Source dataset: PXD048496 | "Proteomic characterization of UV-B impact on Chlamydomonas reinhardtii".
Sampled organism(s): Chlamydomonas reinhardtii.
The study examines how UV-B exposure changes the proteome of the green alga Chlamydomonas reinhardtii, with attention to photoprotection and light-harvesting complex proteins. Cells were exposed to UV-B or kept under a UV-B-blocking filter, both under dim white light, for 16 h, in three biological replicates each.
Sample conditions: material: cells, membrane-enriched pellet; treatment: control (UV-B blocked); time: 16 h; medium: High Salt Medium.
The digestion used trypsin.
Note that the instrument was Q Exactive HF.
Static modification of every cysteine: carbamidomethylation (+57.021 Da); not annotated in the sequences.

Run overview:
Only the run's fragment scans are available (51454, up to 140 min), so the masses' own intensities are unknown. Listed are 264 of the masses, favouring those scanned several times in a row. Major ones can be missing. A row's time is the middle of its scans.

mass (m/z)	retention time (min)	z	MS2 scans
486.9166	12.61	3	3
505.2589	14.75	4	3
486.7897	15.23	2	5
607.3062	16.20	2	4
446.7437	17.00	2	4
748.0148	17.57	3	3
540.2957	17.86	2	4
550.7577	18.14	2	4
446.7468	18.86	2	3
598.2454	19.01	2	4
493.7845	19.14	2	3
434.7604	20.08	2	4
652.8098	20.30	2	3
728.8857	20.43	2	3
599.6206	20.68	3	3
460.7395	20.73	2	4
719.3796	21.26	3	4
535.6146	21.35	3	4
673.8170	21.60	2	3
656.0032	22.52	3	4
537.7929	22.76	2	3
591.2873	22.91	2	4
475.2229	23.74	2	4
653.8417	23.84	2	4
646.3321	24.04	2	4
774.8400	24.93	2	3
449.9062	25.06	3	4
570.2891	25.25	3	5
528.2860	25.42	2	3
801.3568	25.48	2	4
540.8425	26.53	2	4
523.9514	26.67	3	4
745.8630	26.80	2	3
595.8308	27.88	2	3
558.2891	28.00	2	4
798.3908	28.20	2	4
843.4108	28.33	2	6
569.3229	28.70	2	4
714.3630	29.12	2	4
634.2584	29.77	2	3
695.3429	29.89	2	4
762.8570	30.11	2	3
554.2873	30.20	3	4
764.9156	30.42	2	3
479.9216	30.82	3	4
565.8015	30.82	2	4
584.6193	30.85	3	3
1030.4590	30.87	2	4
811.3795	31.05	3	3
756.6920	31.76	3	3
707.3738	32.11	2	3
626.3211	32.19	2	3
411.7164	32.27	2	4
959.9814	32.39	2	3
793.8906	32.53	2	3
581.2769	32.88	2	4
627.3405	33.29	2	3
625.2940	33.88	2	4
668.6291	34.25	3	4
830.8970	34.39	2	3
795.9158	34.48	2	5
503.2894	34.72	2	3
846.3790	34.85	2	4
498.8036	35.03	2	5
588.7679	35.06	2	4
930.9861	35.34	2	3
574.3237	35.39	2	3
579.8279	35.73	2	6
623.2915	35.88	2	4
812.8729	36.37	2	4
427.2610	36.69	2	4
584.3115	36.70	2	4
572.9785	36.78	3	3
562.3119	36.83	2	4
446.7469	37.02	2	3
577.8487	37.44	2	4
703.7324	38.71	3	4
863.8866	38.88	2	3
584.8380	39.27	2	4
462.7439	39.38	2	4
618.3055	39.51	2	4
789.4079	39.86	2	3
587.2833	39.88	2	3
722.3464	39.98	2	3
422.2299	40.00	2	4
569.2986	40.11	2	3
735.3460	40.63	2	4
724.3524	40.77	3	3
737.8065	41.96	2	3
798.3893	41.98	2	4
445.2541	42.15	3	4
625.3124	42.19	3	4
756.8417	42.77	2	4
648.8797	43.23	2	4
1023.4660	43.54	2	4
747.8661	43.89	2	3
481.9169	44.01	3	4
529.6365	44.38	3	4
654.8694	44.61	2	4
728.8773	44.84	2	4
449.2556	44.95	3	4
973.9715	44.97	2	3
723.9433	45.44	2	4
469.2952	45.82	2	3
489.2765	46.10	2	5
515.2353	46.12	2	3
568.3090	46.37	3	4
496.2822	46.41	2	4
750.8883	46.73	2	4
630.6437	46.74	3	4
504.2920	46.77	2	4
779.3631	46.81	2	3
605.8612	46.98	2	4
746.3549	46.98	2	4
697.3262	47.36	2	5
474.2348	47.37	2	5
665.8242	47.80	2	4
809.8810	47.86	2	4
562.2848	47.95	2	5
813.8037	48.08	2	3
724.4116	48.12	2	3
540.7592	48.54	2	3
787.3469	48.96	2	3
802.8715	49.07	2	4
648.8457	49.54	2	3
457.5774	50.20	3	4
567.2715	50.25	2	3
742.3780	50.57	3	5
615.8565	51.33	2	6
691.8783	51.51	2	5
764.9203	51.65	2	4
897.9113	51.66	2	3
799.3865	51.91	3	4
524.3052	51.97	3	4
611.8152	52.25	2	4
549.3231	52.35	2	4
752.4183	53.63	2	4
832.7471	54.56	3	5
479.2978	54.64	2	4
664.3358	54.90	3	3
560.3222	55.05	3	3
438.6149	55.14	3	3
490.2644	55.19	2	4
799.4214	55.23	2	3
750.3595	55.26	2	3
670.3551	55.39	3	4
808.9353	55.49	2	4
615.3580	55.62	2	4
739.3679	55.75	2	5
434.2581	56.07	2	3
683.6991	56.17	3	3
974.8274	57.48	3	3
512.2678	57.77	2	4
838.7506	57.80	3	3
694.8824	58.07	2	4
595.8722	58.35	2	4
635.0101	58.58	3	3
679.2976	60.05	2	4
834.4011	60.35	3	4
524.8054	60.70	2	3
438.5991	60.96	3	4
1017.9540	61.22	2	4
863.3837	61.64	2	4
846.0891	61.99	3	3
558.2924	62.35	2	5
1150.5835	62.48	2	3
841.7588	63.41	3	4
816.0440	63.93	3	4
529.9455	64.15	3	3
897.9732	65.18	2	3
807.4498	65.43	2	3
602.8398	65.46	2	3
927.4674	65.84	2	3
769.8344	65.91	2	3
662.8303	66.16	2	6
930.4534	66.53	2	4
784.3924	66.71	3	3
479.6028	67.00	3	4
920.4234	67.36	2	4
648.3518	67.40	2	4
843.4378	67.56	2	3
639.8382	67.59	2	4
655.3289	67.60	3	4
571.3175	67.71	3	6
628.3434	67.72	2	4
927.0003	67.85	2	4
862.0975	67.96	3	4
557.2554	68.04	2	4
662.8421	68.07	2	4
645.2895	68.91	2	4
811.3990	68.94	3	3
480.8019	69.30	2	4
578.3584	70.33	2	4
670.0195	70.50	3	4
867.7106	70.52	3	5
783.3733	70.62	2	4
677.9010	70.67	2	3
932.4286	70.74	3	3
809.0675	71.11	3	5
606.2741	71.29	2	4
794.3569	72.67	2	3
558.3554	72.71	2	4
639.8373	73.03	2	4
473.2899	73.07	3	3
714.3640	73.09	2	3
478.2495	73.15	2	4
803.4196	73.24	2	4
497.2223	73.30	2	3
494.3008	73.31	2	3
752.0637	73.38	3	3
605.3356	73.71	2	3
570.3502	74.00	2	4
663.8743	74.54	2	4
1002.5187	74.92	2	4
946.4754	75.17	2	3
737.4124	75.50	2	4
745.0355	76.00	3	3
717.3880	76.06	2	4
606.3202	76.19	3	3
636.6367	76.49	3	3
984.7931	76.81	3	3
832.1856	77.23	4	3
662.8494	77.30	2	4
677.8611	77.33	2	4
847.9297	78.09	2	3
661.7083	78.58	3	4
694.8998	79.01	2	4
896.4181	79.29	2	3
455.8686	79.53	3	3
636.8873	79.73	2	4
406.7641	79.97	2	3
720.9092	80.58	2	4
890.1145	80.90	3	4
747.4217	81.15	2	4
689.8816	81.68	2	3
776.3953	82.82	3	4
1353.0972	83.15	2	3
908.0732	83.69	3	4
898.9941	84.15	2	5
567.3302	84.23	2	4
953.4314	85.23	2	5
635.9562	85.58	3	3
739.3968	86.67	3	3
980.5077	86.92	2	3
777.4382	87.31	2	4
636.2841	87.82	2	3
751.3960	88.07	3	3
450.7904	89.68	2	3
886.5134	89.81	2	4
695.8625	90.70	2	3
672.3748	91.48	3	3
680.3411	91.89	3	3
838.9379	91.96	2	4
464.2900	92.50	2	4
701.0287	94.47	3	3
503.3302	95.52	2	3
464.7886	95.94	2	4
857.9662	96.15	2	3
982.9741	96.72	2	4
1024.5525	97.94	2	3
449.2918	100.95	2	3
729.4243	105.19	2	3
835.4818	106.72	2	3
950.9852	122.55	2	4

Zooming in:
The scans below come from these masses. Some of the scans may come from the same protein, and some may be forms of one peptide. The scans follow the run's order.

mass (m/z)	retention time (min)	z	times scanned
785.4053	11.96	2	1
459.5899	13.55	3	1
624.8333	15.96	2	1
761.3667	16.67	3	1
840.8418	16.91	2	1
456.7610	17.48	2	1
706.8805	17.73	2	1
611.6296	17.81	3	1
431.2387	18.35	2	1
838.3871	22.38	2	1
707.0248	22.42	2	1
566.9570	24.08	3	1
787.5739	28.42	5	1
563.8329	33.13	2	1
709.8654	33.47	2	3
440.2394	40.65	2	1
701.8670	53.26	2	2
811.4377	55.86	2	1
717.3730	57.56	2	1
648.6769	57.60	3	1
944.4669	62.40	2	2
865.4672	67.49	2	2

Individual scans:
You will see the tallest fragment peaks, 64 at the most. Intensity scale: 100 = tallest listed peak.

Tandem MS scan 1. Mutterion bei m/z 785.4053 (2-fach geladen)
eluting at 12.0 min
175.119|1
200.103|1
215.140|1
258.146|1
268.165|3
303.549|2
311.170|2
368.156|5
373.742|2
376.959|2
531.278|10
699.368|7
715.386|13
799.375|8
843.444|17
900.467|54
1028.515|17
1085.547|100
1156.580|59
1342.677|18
Best candidate: LTAQAGGAGGAGGAGGAAVR
P(correct): 90%
Also possible: none
Protein: FACT complex subunit (CHLRE_12g540076v5, A0A2K3D701)
Peak labels: 175.119 -> y1, 715.386 -> y9, 843.444 -> y11, 900.467 -> y12, 1028.515 -> y14, 1085.547 -> y15, 1156.580 -> y16, 215.140 -> b2, 268.165 -> b3-H2O, 200.103 -> internal AQ

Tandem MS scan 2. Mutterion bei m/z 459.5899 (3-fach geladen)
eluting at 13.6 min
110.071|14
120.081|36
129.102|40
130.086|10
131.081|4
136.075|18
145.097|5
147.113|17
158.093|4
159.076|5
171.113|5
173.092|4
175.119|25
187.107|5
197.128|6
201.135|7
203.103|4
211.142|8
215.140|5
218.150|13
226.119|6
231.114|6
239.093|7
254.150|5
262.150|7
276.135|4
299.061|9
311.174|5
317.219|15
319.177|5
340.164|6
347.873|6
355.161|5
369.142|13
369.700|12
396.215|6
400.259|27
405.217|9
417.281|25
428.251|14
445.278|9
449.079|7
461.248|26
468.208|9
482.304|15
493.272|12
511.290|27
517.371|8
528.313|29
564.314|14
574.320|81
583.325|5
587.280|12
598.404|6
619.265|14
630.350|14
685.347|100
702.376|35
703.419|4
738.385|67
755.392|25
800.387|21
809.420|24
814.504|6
Best candidate: KLSAQFQEQVAK
P(correct): 99%
Also possible: none
Protein: Proton pump-interactor 1 (CHLRE_03g194350v5, A0A2K3DYI3)
Peak labels: 147.113 -> y1, 218.150 -> y2, 317.219 -> y3, 445.278 -> y4, 574.320 -> y5, 702.376 -> y6, 400.259 -> b4, 528.313 -> b5, 129.102 -> y1-H2O, 130.086 -> y1-NH3, 428.251 -> y4-NH3, 685.347 -> y6-NH3, 511.290 -> b5-NH3, 131.081 -> internal SA-CO, 159.076 -> internal SA, 171.113 -> internal VA, 276.135 -> internal QF, 120.081 -> Imm-F

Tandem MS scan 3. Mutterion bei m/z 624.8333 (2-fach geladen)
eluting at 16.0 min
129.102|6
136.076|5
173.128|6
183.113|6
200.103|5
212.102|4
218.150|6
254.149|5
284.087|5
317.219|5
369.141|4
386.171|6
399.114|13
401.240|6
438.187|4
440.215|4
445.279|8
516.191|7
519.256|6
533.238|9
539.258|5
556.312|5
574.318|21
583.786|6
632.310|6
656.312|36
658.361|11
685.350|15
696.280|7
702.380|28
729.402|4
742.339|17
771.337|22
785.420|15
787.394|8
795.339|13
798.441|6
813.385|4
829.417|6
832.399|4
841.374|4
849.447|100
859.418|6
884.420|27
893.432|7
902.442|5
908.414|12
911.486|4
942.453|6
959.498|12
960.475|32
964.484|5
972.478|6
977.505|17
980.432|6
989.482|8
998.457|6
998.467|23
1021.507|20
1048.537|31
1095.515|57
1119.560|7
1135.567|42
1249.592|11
Against scan 2, the neutral mass is about 128.10 Da lighter. Shared peaks include scan 2's y2, y3, y4, y5 and y6.
Best candidate: LSAQFQEQVAK
P(correct): 99%
Also possible: none
Protein: Proton pump-interactor 1 (CHLRE_03g194350v5, A0A2K3DYI3)
Peak labels: 218.150 -> y2, 317.219 -> y3, 445.279 -> y4, 574.318 -> y5, 702.380 -> y6, 849.447 -> y7, 977.505 -> y8, 1048.537 -> y9, 1135.567 -> y10, 129.102 -> y1-H2O, 556.312 -> y5-H2O, 685.350 -> y6-NH3, 959.498 -> y8-H2O, 960.475 -> y8-NH3, 183.113 -> b2-H2O, 254.149 -> b3-H2O, 173.128 -> a2, 200.103 -> internal AQ, 533.238 -> internal QFQE

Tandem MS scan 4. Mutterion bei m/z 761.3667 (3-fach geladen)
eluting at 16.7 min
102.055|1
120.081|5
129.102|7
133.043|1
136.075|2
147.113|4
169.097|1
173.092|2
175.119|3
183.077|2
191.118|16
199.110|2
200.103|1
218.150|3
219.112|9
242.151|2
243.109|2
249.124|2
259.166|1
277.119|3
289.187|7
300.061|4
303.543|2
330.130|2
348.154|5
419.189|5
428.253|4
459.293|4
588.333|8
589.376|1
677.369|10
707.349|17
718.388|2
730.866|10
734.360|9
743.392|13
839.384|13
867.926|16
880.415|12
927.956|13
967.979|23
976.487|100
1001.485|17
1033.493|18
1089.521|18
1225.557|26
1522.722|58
Best candidate: AFEAELKDM(ox)EEEQKEAVAAK
P(correct): 90%
Also possible: none
Protein: Proton pump-interactor 1 (CHLRE_03g194350v5, A0A2K3DYI3)
Peak labels: 147.113 -> y1, 218.150 -> y2, 289.187 -> y3, 459.293 -> y5, 588.333 -> y6, 867.926 -> y15++, 967.979 -> y17++, 219.112 -> b2, 348.154 -> b3, 419.189 -> b4, 129.102 -> y1-H2O, 191.118 -> a2, 242.151 -> internal AVA, 330.130 -> internal EAE, 102.055 -> Imm-E, 120.081 -> Imm-F

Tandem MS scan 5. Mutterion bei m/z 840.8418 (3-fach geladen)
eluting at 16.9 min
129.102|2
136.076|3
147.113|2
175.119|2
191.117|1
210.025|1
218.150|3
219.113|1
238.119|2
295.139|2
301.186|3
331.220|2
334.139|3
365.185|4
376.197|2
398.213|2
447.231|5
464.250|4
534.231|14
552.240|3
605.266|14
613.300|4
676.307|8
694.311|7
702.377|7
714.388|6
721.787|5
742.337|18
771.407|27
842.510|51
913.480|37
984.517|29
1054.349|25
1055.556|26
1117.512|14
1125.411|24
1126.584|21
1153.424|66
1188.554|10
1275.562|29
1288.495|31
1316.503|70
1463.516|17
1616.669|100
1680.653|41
Best candidate: no peptide assigned

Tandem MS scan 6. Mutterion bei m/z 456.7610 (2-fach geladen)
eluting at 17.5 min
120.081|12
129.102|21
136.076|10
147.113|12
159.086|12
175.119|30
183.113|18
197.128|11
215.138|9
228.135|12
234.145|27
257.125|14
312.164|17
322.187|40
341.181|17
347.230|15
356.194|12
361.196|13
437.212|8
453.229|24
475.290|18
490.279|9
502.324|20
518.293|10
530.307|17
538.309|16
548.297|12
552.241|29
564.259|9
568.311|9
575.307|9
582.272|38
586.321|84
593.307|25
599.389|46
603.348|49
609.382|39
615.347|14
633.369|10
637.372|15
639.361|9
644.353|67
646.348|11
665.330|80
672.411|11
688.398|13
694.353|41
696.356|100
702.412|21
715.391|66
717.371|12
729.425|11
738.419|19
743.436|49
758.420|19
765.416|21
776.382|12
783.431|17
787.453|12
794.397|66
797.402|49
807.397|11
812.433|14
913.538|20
Best candidate: (pyro)-QVVQQISK
P(correct): 99%
Also possible: none
Protein: Proton pump-interactor 1 (CHLRE_03g194350v5, A0A2K3DYI3)
Peak labels: 147.113 -> y1, 234.145 -> y2, 347.230 -> y3, 475.290 -> y4, 603.348 -> y5, 702.412 -> y6, 129.102 -> y1-H2O, 586.321 -> y5-NH3, 183.113 -> a2

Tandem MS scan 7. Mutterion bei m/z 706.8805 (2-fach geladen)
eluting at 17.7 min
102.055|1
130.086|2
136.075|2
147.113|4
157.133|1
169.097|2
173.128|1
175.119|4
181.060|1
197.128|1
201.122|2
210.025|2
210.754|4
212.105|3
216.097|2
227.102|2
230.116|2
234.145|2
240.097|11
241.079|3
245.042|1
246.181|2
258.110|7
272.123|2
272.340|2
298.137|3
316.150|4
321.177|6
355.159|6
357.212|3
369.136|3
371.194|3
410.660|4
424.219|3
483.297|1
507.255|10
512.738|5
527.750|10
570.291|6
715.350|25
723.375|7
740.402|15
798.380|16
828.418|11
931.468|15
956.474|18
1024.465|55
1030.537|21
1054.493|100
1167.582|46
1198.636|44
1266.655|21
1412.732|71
Best candidate: VPRPPYNDDLVK
P(correct): 90%
Also possible: none
Protein: Proton pump-interactor 1 (CHLRE_03g194350v5, A0A2K3DYI3)
Peak labels: 147.113 -> y1, 246.181 -> y2, 197.128 -> b2, 1054.493 -> b9, 527.750 -> b9++, 1167.582 -> b10, 1266.655 -> b11, 130.086 -> y1-NH3, 1198.636 -> y10-H2O, 136.075 -> Imm-Y

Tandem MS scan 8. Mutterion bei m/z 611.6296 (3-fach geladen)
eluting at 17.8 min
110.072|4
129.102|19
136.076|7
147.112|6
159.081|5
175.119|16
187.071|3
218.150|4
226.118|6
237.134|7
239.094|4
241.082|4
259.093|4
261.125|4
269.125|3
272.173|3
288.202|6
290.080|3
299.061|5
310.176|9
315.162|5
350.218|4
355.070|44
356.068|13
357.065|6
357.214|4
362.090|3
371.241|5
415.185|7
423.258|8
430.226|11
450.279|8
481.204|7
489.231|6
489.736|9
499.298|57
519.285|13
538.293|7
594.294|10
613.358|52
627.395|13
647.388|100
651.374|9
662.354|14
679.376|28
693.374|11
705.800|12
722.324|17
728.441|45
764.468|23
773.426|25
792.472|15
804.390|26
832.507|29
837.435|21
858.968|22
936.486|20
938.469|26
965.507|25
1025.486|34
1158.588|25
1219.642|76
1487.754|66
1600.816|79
Best candidate: EGNPTHSATTGELDIYK
P(correct): 90%
Also possible: none
Protein: UTP-monosaccharide-1-phosphate uridylyltransferase (CHLRE_14g621751v5, A0A2K3CY14)
Peak labels: 147.112 -> y1, 310.176 -> y2, 423.258 -> y3, 538.293 -> y4, 651.374 -> y5, 837.435 -> y7, 938.469 -> y8, 187.071 -> b2, 705.800 -> b14++, 129.102 -> y1-H2O, 481.204 -> b5-H2O, 110.072 -> Imm-H, 136.076 -> Imm-Y

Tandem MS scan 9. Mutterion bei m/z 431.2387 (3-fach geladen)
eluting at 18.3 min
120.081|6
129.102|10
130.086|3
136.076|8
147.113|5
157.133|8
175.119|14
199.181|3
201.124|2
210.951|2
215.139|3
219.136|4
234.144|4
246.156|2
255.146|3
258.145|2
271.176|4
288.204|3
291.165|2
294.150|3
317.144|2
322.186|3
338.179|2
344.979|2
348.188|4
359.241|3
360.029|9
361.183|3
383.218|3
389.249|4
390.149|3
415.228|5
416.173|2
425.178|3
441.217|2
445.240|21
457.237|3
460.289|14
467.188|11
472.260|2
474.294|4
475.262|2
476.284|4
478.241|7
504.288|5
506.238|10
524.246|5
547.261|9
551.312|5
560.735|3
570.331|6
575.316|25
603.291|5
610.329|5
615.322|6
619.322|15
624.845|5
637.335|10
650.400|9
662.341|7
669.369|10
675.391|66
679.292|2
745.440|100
Best candidate: EGTHVLPLPGSGK
P(correct): 99%
Also possible: none
Protein: FACT complex subunit (CHLRE_12g540076v5, A0A2K3D701)
Peak labels: 147.113 -> y1, 291.165 -> y3, 348.188 -> y4, 445.240 -> y5, 425.178 -> b4, 524.246 -> b5, 637.335 -> b6, 129.102 -> y1-H2O, 130.086 -> y1-NH3, 506.238 -> b5-H2O, 619.322 -> b6-H2O, 415.228 -> b8-H2O++

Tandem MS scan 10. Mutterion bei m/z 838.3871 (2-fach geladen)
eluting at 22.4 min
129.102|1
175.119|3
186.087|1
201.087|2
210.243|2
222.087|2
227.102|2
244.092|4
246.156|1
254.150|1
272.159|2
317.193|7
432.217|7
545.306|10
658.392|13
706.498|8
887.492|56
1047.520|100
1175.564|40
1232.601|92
Best candidate: AEDGAGQCTQLLDAAR
P(correct): 99%
Also possible: none
Protein: FACT complex subunit (CHLRE_12g540076v5, A0A2K3D701)
Peak labels: 175.119 -> y1, 246.156 -> y2, 317.193 -> y3, 432.217 -> y4, 545.306 -> y5, 658.392 -> y6, 887.492 -> y8, 1047.520 -> y9, 1175.564 -> y10, 1232.601 -> y11, 201.087 -> b2, 186.087 -> internal GQ, 244.092 -> internal DGA

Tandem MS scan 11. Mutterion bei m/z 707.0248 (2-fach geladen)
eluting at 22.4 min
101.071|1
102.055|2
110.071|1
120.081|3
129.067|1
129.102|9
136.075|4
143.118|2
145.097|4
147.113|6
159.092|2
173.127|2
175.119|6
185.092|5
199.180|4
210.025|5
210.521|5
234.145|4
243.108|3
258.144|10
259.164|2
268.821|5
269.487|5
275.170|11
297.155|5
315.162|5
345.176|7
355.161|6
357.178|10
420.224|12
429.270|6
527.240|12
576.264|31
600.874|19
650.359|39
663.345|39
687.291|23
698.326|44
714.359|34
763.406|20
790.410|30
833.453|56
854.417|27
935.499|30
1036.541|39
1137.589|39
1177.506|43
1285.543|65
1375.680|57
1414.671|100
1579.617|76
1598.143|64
Best candidate: unassigned

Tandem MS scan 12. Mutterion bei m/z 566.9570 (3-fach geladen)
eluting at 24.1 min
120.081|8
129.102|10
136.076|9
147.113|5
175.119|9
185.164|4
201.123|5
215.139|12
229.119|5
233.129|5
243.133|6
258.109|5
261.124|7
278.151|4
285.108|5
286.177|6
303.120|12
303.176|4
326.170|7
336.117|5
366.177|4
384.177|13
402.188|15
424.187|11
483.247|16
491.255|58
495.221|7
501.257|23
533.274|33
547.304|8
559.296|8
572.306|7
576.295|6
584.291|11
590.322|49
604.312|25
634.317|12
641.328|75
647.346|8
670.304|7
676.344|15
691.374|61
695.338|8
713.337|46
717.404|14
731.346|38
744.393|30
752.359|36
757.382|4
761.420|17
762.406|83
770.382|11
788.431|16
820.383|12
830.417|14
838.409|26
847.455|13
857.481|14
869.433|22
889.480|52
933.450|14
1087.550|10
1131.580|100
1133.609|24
Best candidate: (fo)-HHVVTEVVEPYYAK
P(correct): 70%
Also possible: none
Protein: NADH:ubiquinone oxidoreductase B14 subunit (CHLRE_12g555250v5, Q6UKY9), if the peptide is right
Peak labels: 147.113 -> y1, 641.328 -> y5, 869.433 -> y7, 303.120 -> b2, 402.188 -> b3, 501.257 -> b4, 731.346 -> b6, 366.177 -> b6++, 830.417 -> b7, 129.102 -> y1-H2O, 201.123 -> y2-NH3, 752.359 -> y6-H2O, 285.108 -> b2-H2O, 384.177 -> b3-H2O, 483.247 -> b4-H2O, 584.291 -> b5-H2O, 713.337 -> b6-H2O, 326.170 -> internal VEP, 424.187 -> internal PYY, 495.221 -> internal PYYA, 136.076 -> Imm-Y

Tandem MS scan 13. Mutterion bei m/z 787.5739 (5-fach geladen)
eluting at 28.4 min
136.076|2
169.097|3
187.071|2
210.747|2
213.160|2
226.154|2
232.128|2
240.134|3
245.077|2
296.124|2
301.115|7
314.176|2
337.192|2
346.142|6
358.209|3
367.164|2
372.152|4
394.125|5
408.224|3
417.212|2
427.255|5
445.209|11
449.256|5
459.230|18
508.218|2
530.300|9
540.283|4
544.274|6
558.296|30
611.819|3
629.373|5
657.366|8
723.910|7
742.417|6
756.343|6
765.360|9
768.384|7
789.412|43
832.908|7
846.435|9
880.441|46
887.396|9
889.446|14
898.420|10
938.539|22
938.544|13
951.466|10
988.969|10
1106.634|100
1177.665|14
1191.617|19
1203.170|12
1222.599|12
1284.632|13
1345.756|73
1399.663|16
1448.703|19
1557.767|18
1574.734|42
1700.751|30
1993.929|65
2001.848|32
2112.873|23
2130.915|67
Best candidate: KNAGRPPVDADYDEGDADDELDETPAAPAPVAEAAKPR
P(correct): 90%
Also possible: none
Protein: Proton pump-interactor 1 (CHLRE_03g194350v5, A0A2K3DYI3)
Peak labels: 742.417 -> y7, 938.544 -> y9, 337.192 -> y10+++, 1106.634 -> y11, 1177.665 -> y12, 1345.756 -> y14, 449.256 -> y14+++, 723.910 -> y15++, 1284.632 -> b12, 1399.663 -> b13, 1700.751 -> b16, 2001.848 -> b19, 2130.915 -> b20, 756.343 -> b14-NH3++, 2112.873 -> b20-H2O, 169.097 -> internal PA, 187.071 -> internal DA, 226.154 -> internal KP, 240.134 -> internal PAA, 245.077 -> internal DE, 394.125 -> internal DYD, 408.224 -> internal PAAPA, 136.076 -> Imm-Y

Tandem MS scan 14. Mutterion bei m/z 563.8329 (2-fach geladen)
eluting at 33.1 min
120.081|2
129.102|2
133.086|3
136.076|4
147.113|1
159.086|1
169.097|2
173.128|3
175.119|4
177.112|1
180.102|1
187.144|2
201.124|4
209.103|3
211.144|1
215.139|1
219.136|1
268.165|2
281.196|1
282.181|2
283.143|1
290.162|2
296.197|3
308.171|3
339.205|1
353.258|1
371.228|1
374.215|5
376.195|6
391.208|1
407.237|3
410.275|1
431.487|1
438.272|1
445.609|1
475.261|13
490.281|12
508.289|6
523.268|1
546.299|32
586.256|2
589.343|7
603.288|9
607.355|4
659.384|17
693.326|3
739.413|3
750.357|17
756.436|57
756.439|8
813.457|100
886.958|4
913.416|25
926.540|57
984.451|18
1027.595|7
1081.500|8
Best candidate: VTLGPLAVSNR
P(correct): 99%
Also possible: none
Protein: UTP-monosaccharide-1-phosphate uridylyltransferase (CHLRE_14g621751v5, A0A2K3CY14)
Peak labels: 175.119 -> y1, 376.195 -> y3, 475.261 -> y4, 546.299 -> y5, 659.384 -> y6, 756.436 -> y7, 813.457 -> y8, 407.237 -> y8++, 926.540 -> y9, 1027.595 -> y10, 201.124 -> b2, 371.228 -> b4, 739.413 -> y7-NH3, 296.197 -> b3-H2O, 173.128 -> a2, 187.144 -> internal TL-CO, 211.144 -> internal PL, 215.139 -> internal TL, 268.165 -> internal LGP, 282.181 -> internal PLA, 339.205 -> internal GPLA
Looks chimeric with: HAVVTVPAYFNDAQR, 3+, precursor 563.29. Ions: 209.103 -> b2, 308.171 -> b3, 374.215 -> y3, 508.289 -> b5, 603.288 -> y5, 607.355 -> b6, 750.357 -> y6, 913.416 -> y7, 984.451 -> y8, 1081.500 -> y9

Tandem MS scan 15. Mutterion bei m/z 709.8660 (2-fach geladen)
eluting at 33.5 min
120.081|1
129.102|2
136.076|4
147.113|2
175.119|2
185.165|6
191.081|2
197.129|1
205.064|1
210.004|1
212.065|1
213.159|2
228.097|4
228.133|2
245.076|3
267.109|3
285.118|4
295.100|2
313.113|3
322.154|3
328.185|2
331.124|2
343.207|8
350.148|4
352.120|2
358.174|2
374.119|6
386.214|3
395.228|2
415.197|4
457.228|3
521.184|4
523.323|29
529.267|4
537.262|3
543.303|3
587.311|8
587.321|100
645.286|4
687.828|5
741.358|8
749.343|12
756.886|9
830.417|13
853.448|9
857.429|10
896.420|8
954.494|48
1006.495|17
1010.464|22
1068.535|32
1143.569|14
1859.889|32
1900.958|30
Best candidate: IVDEEFVPPVM(ox)K
P(correct): 90%
Also possible: none
Protein: Proton pump-interactor 1 (CHLRE_03g194350v5, A0A2K3DYI3)
Peak labels: 147.113 -> y1, 587.321 -> y5, 213.159 -> b2, 328.185 -> b3, 457.228 -> b4, 129.102 -> y1-H2O, 523.323 -> y5-CH4SO, 185.165 -> a2, 374.119 -> internal DEE, 521.184 -> internal DEEF, 120.081 -> Imm-F

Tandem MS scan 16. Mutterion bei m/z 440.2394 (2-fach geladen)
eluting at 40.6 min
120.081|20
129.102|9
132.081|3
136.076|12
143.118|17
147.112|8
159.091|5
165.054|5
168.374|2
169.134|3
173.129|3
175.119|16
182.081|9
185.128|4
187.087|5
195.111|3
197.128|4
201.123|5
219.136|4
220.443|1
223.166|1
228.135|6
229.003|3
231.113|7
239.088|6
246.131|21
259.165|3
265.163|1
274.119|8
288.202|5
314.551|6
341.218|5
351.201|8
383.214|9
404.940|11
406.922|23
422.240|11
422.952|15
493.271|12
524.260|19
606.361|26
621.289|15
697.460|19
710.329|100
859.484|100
Best candidate: SWLAAGFK
P(correct): 99%
Also possible: none
Protein: UTP-monosaccharide-1-phosphate uridylyltransferase (CHLRE_14g621751v5, A0A2K3CY14)
Peak labels: 147.112 -> y1, 351.201 -> y3, 422.240 -> y4, 493.271 -> y5, 606.361 -> y6, 274.119 -> b2, 129.102 -> y1-H2O, 120.081 -> Imm-F, 159.091 -> Imm-W

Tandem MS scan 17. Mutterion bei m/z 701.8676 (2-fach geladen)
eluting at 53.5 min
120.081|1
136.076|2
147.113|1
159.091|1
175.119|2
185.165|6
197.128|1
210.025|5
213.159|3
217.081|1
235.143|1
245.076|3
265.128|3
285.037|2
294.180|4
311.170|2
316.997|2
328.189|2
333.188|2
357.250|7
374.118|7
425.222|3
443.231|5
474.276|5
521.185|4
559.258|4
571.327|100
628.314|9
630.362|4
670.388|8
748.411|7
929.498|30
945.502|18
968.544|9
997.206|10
Compared with scan 15, the neutral mass is about 16.00 Da lighter. The peaks in common include scan 15's b2, b3 and y1. Shifted by that mass: scan 15's y5 to 571.327.
Best candidate: IVDEEFVPPVMK
P(correct): 99%
Also possible: none
Protein: Proton pump-interactor 1 (CHLRE_03g194350v5, A0A2K3DYI3)
Peak labels: 147.113 -> y1, 474.276 -> y4, 571.327 -> y5, 670.388 -> y6, 213.159 -> b2, 328.189 -> b3, 929.498 -> y8-NH3, 185.165 -> a2, 197.128 -> internal VP, 217.081 -> internal DE-CO, 245.076 -> internal DE, 294.180 -> internal VPP, 374.118 -> internal DEE, 425.222 -> internal PPVM, 521.185 -> internal DEEF, 120.081 -> Imm-F

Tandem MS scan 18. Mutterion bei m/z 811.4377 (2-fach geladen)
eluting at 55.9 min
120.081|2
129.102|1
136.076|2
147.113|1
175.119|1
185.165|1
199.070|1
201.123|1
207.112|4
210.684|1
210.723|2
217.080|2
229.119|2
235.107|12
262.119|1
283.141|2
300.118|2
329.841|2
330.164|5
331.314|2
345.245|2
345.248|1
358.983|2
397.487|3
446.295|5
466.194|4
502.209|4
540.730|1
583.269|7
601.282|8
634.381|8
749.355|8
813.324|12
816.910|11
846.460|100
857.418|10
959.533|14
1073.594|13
Best candidate: YAVSELLPDSTTVVK
P(correct): 99%
Also possible: none
Protein: Proton pump-interactor 1 (CHLRE_03g194350v5, A0A2K3DYI3)
Peak labels: 147.113 -> y1, 345.248 -> y3, 446.295 -> y4, 634.381 -> y6, 846.460 -> y8, 959.533 -> y9, 235.107 -> b2, 129.102 -> y1-H2O, 207.112 -> a2, 199.070 -> internal SE-H2O, 201.123 -> internal TV, 217.080 -> internal SE, 300.118 -> internal PDS, 330.164 -> internal SEL, 601.282 -> internal PDSTTV, 136.076 -> Imm-Y

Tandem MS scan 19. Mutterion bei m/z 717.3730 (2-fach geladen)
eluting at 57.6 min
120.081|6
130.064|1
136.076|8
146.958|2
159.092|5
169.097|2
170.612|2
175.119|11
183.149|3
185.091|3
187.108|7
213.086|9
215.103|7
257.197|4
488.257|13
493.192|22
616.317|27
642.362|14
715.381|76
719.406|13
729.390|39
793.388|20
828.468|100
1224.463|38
Best candidate: DVYDIIVQNAQR
P(correct): 99%
Also possible: none
Protein: Ribonucleoside-diphosphate reductase (CHLRE_12g492950v5, A8JDR3)
Peak labels: 175.119 -> y1, 488.257 -> y4, 616.317 -> y5, 715.381 -> y6, 828.468 -> y7, 215.103 -> b2, 493.192 -> b4, 187.108 -> a2, 136.076 -> Imm-Y

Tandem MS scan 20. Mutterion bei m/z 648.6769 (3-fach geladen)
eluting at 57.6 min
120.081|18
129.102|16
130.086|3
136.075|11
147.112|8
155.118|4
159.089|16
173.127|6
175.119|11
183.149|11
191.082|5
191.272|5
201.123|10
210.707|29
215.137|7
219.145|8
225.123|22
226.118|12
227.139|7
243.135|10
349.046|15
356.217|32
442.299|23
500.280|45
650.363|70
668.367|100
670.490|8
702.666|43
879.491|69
Best candidate: none found

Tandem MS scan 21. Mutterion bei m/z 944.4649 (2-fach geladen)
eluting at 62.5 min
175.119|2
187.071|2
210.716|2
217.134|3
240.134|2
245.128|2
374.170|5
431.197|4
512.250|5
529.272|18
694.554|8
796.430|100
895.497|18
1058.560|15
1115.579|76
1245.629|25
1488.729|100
Best candidate: EGVNPFEGYVPAVPAGER
P(correct): 90%
Also possible: none
Protein: UTP-monosaccharide-1-phosphate uridylyltransferase (CHLRE_14g621751v5, A0A2K3CY14)
Peak labels: 175.119 -> y1, 529.272 -> y5, 796.430 -> y8, 895.497 -> y9, 1058.560 -> y10, 1115.579 -> y11, 187.071 -> b2, 512.250 -> y5-NH3, 217.134 -> internal PF-CO, 245.128 -> internal PF, 374.170 -> internal PFE

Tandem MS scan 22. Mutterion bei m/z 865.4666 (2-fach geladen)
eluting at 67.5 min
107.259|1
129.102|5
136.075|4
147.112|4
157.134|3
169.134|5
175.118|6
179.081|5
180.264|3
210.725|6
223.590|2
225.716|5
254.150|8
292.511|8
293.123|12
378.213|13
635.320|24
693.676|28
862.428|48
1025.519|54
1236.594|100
Best candidate: ALIPVGPGYQVPFSER
P(correct): 90%
Also possible: none
Protein: NADH:flavin oxidoreductase/NADH oxidase N-terminal domain-containing protein (CHLRE_01g050150v5, A0A2K3E7Z6)
Peak labels: 175.118 -> y1, 635.320 -> y5, 862.428 -> y7, 1025.519 -> y8, 1236.594 -> y11, 157.134 -> a2, 254.150 -> internal PVG, 136.075 -> Imm-Y

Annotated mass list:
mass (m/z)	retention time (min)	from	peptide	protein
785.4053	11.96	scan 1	LTAQAGGAGGAGGAGGAAVR	FACT complex subunit (A0A2K3D701)
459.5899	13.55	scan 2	KLSAQFQEQVAK	Proton pump-interactor 1 (A0A2K3DYI3)
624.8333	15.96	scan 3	LSAQFQEQVAK	Proton pump-interactor 1 (A0A2K3DYI3)
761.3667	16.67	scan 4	AFEAELKDM(ox)EEEQKEAVAAK	Proton pump-interactor 1 (A0A2K3DYI3)
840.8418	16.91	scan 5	no label	-
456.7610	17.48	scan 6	(pyro)-QVVQQISK	Proton pump-interactor 1 (A0A2K3DYI3)
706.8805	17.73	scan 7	VPRPPYNDDLVK	Proton pump-interactor 1 (A0A2K3DYI3)
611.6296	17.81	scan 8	EGNPTHSATTGELDIYK	UTP-monosaccharide-1-phosphate uridylyltransferase (A0A2K3CY14)
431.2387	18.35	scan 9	EGTHVLPLPGSGK	FACT complex subunit (A0A2K3D701)
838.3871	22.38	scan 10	AEDGAGQCTQLLDAAR	FACT complex subunit (A0A2K3D701)
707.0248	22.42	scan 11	no label	-
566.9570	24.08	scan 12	(fo)-HHVVTEVVEPYYAK (uncertain)	NADH:ubiquinone oxidoreductase B14 subunit (Q6UKY9), if the peptide is right
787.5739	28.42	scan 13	KNAGRPPVDADYDEGDADDELDETPAAPAPVAEAAKPR	Proton pump-interactor 1 (A0A2K3DYI3)
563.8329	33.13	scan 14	VTLGPLAVSNR	UTP-monosaccharide-1-phosphate uridylyltransferase (A0A2K3CY14)
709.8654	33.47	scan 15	IVDEEFVPPVM(ox)K	Proton pump-interactor 1 (A0A2K3DYI3)
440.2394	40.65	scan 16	SWLAAGFK	UTP-monosaccharide-1-phosphate uridylyltransferase (A0A2K3CY14)
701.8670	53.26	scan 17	IVDEEFVPPVMK	Proton pump-interactor 1 (A0A2K3DYI3)
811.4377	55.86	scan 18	YAVSELLPDSTTVVK	Proton pump-interactor 1 (A0A2K3DYI3)
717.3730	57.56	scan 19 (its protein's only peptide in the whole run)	DVYDIIVQNAQR	Ribonucleoside-diphosphate reductase (A8JDR3) (rests on one peptide)
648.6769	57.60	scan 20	no label	-
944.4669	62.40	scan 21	EGVNPFEGYVPAVPAGER	UTP-monosaccharide-1-phosphate uridylyltransferase (A0A2K3CY14)
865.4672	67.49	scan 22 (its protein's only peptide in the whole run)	ALIPVGPGYQVPFSER	NADH:flavin oxidoreductase/NADH oxidase N-terminal domain-containing protein (A0A2K3E7Z6) (rests on one peptide)

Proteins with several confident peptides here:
- Scans 1, 9 and 10: 3 peptides of FACT complex subunit (CHLRE_12g540076v5, A0A2K3D701). These scans cover residues 113-128, 363-375 and 521-540 of its 1085 residues.
- Scans 2, 3, 4, 6, 7, 13, 15, 17 and 18: 8 peptides of Proton pump-interactor 1 (CHLRE_03g194350v5, A0A2K3DYI3). These scans cover residues 70-93, 191-198, 260-279, 357-371, 423-460 and 480-491 of its 652 residues.
- Scans 8, 14, 16 and 21: 4 peptides of UTP-monosaccharide-1-phosphate uridylyltransferase (CHLRE_14g621751v5, A0A2K3CY14). These scans cover residues 180-197, 353-360, 544-560 and 653-663 of its 887 residues.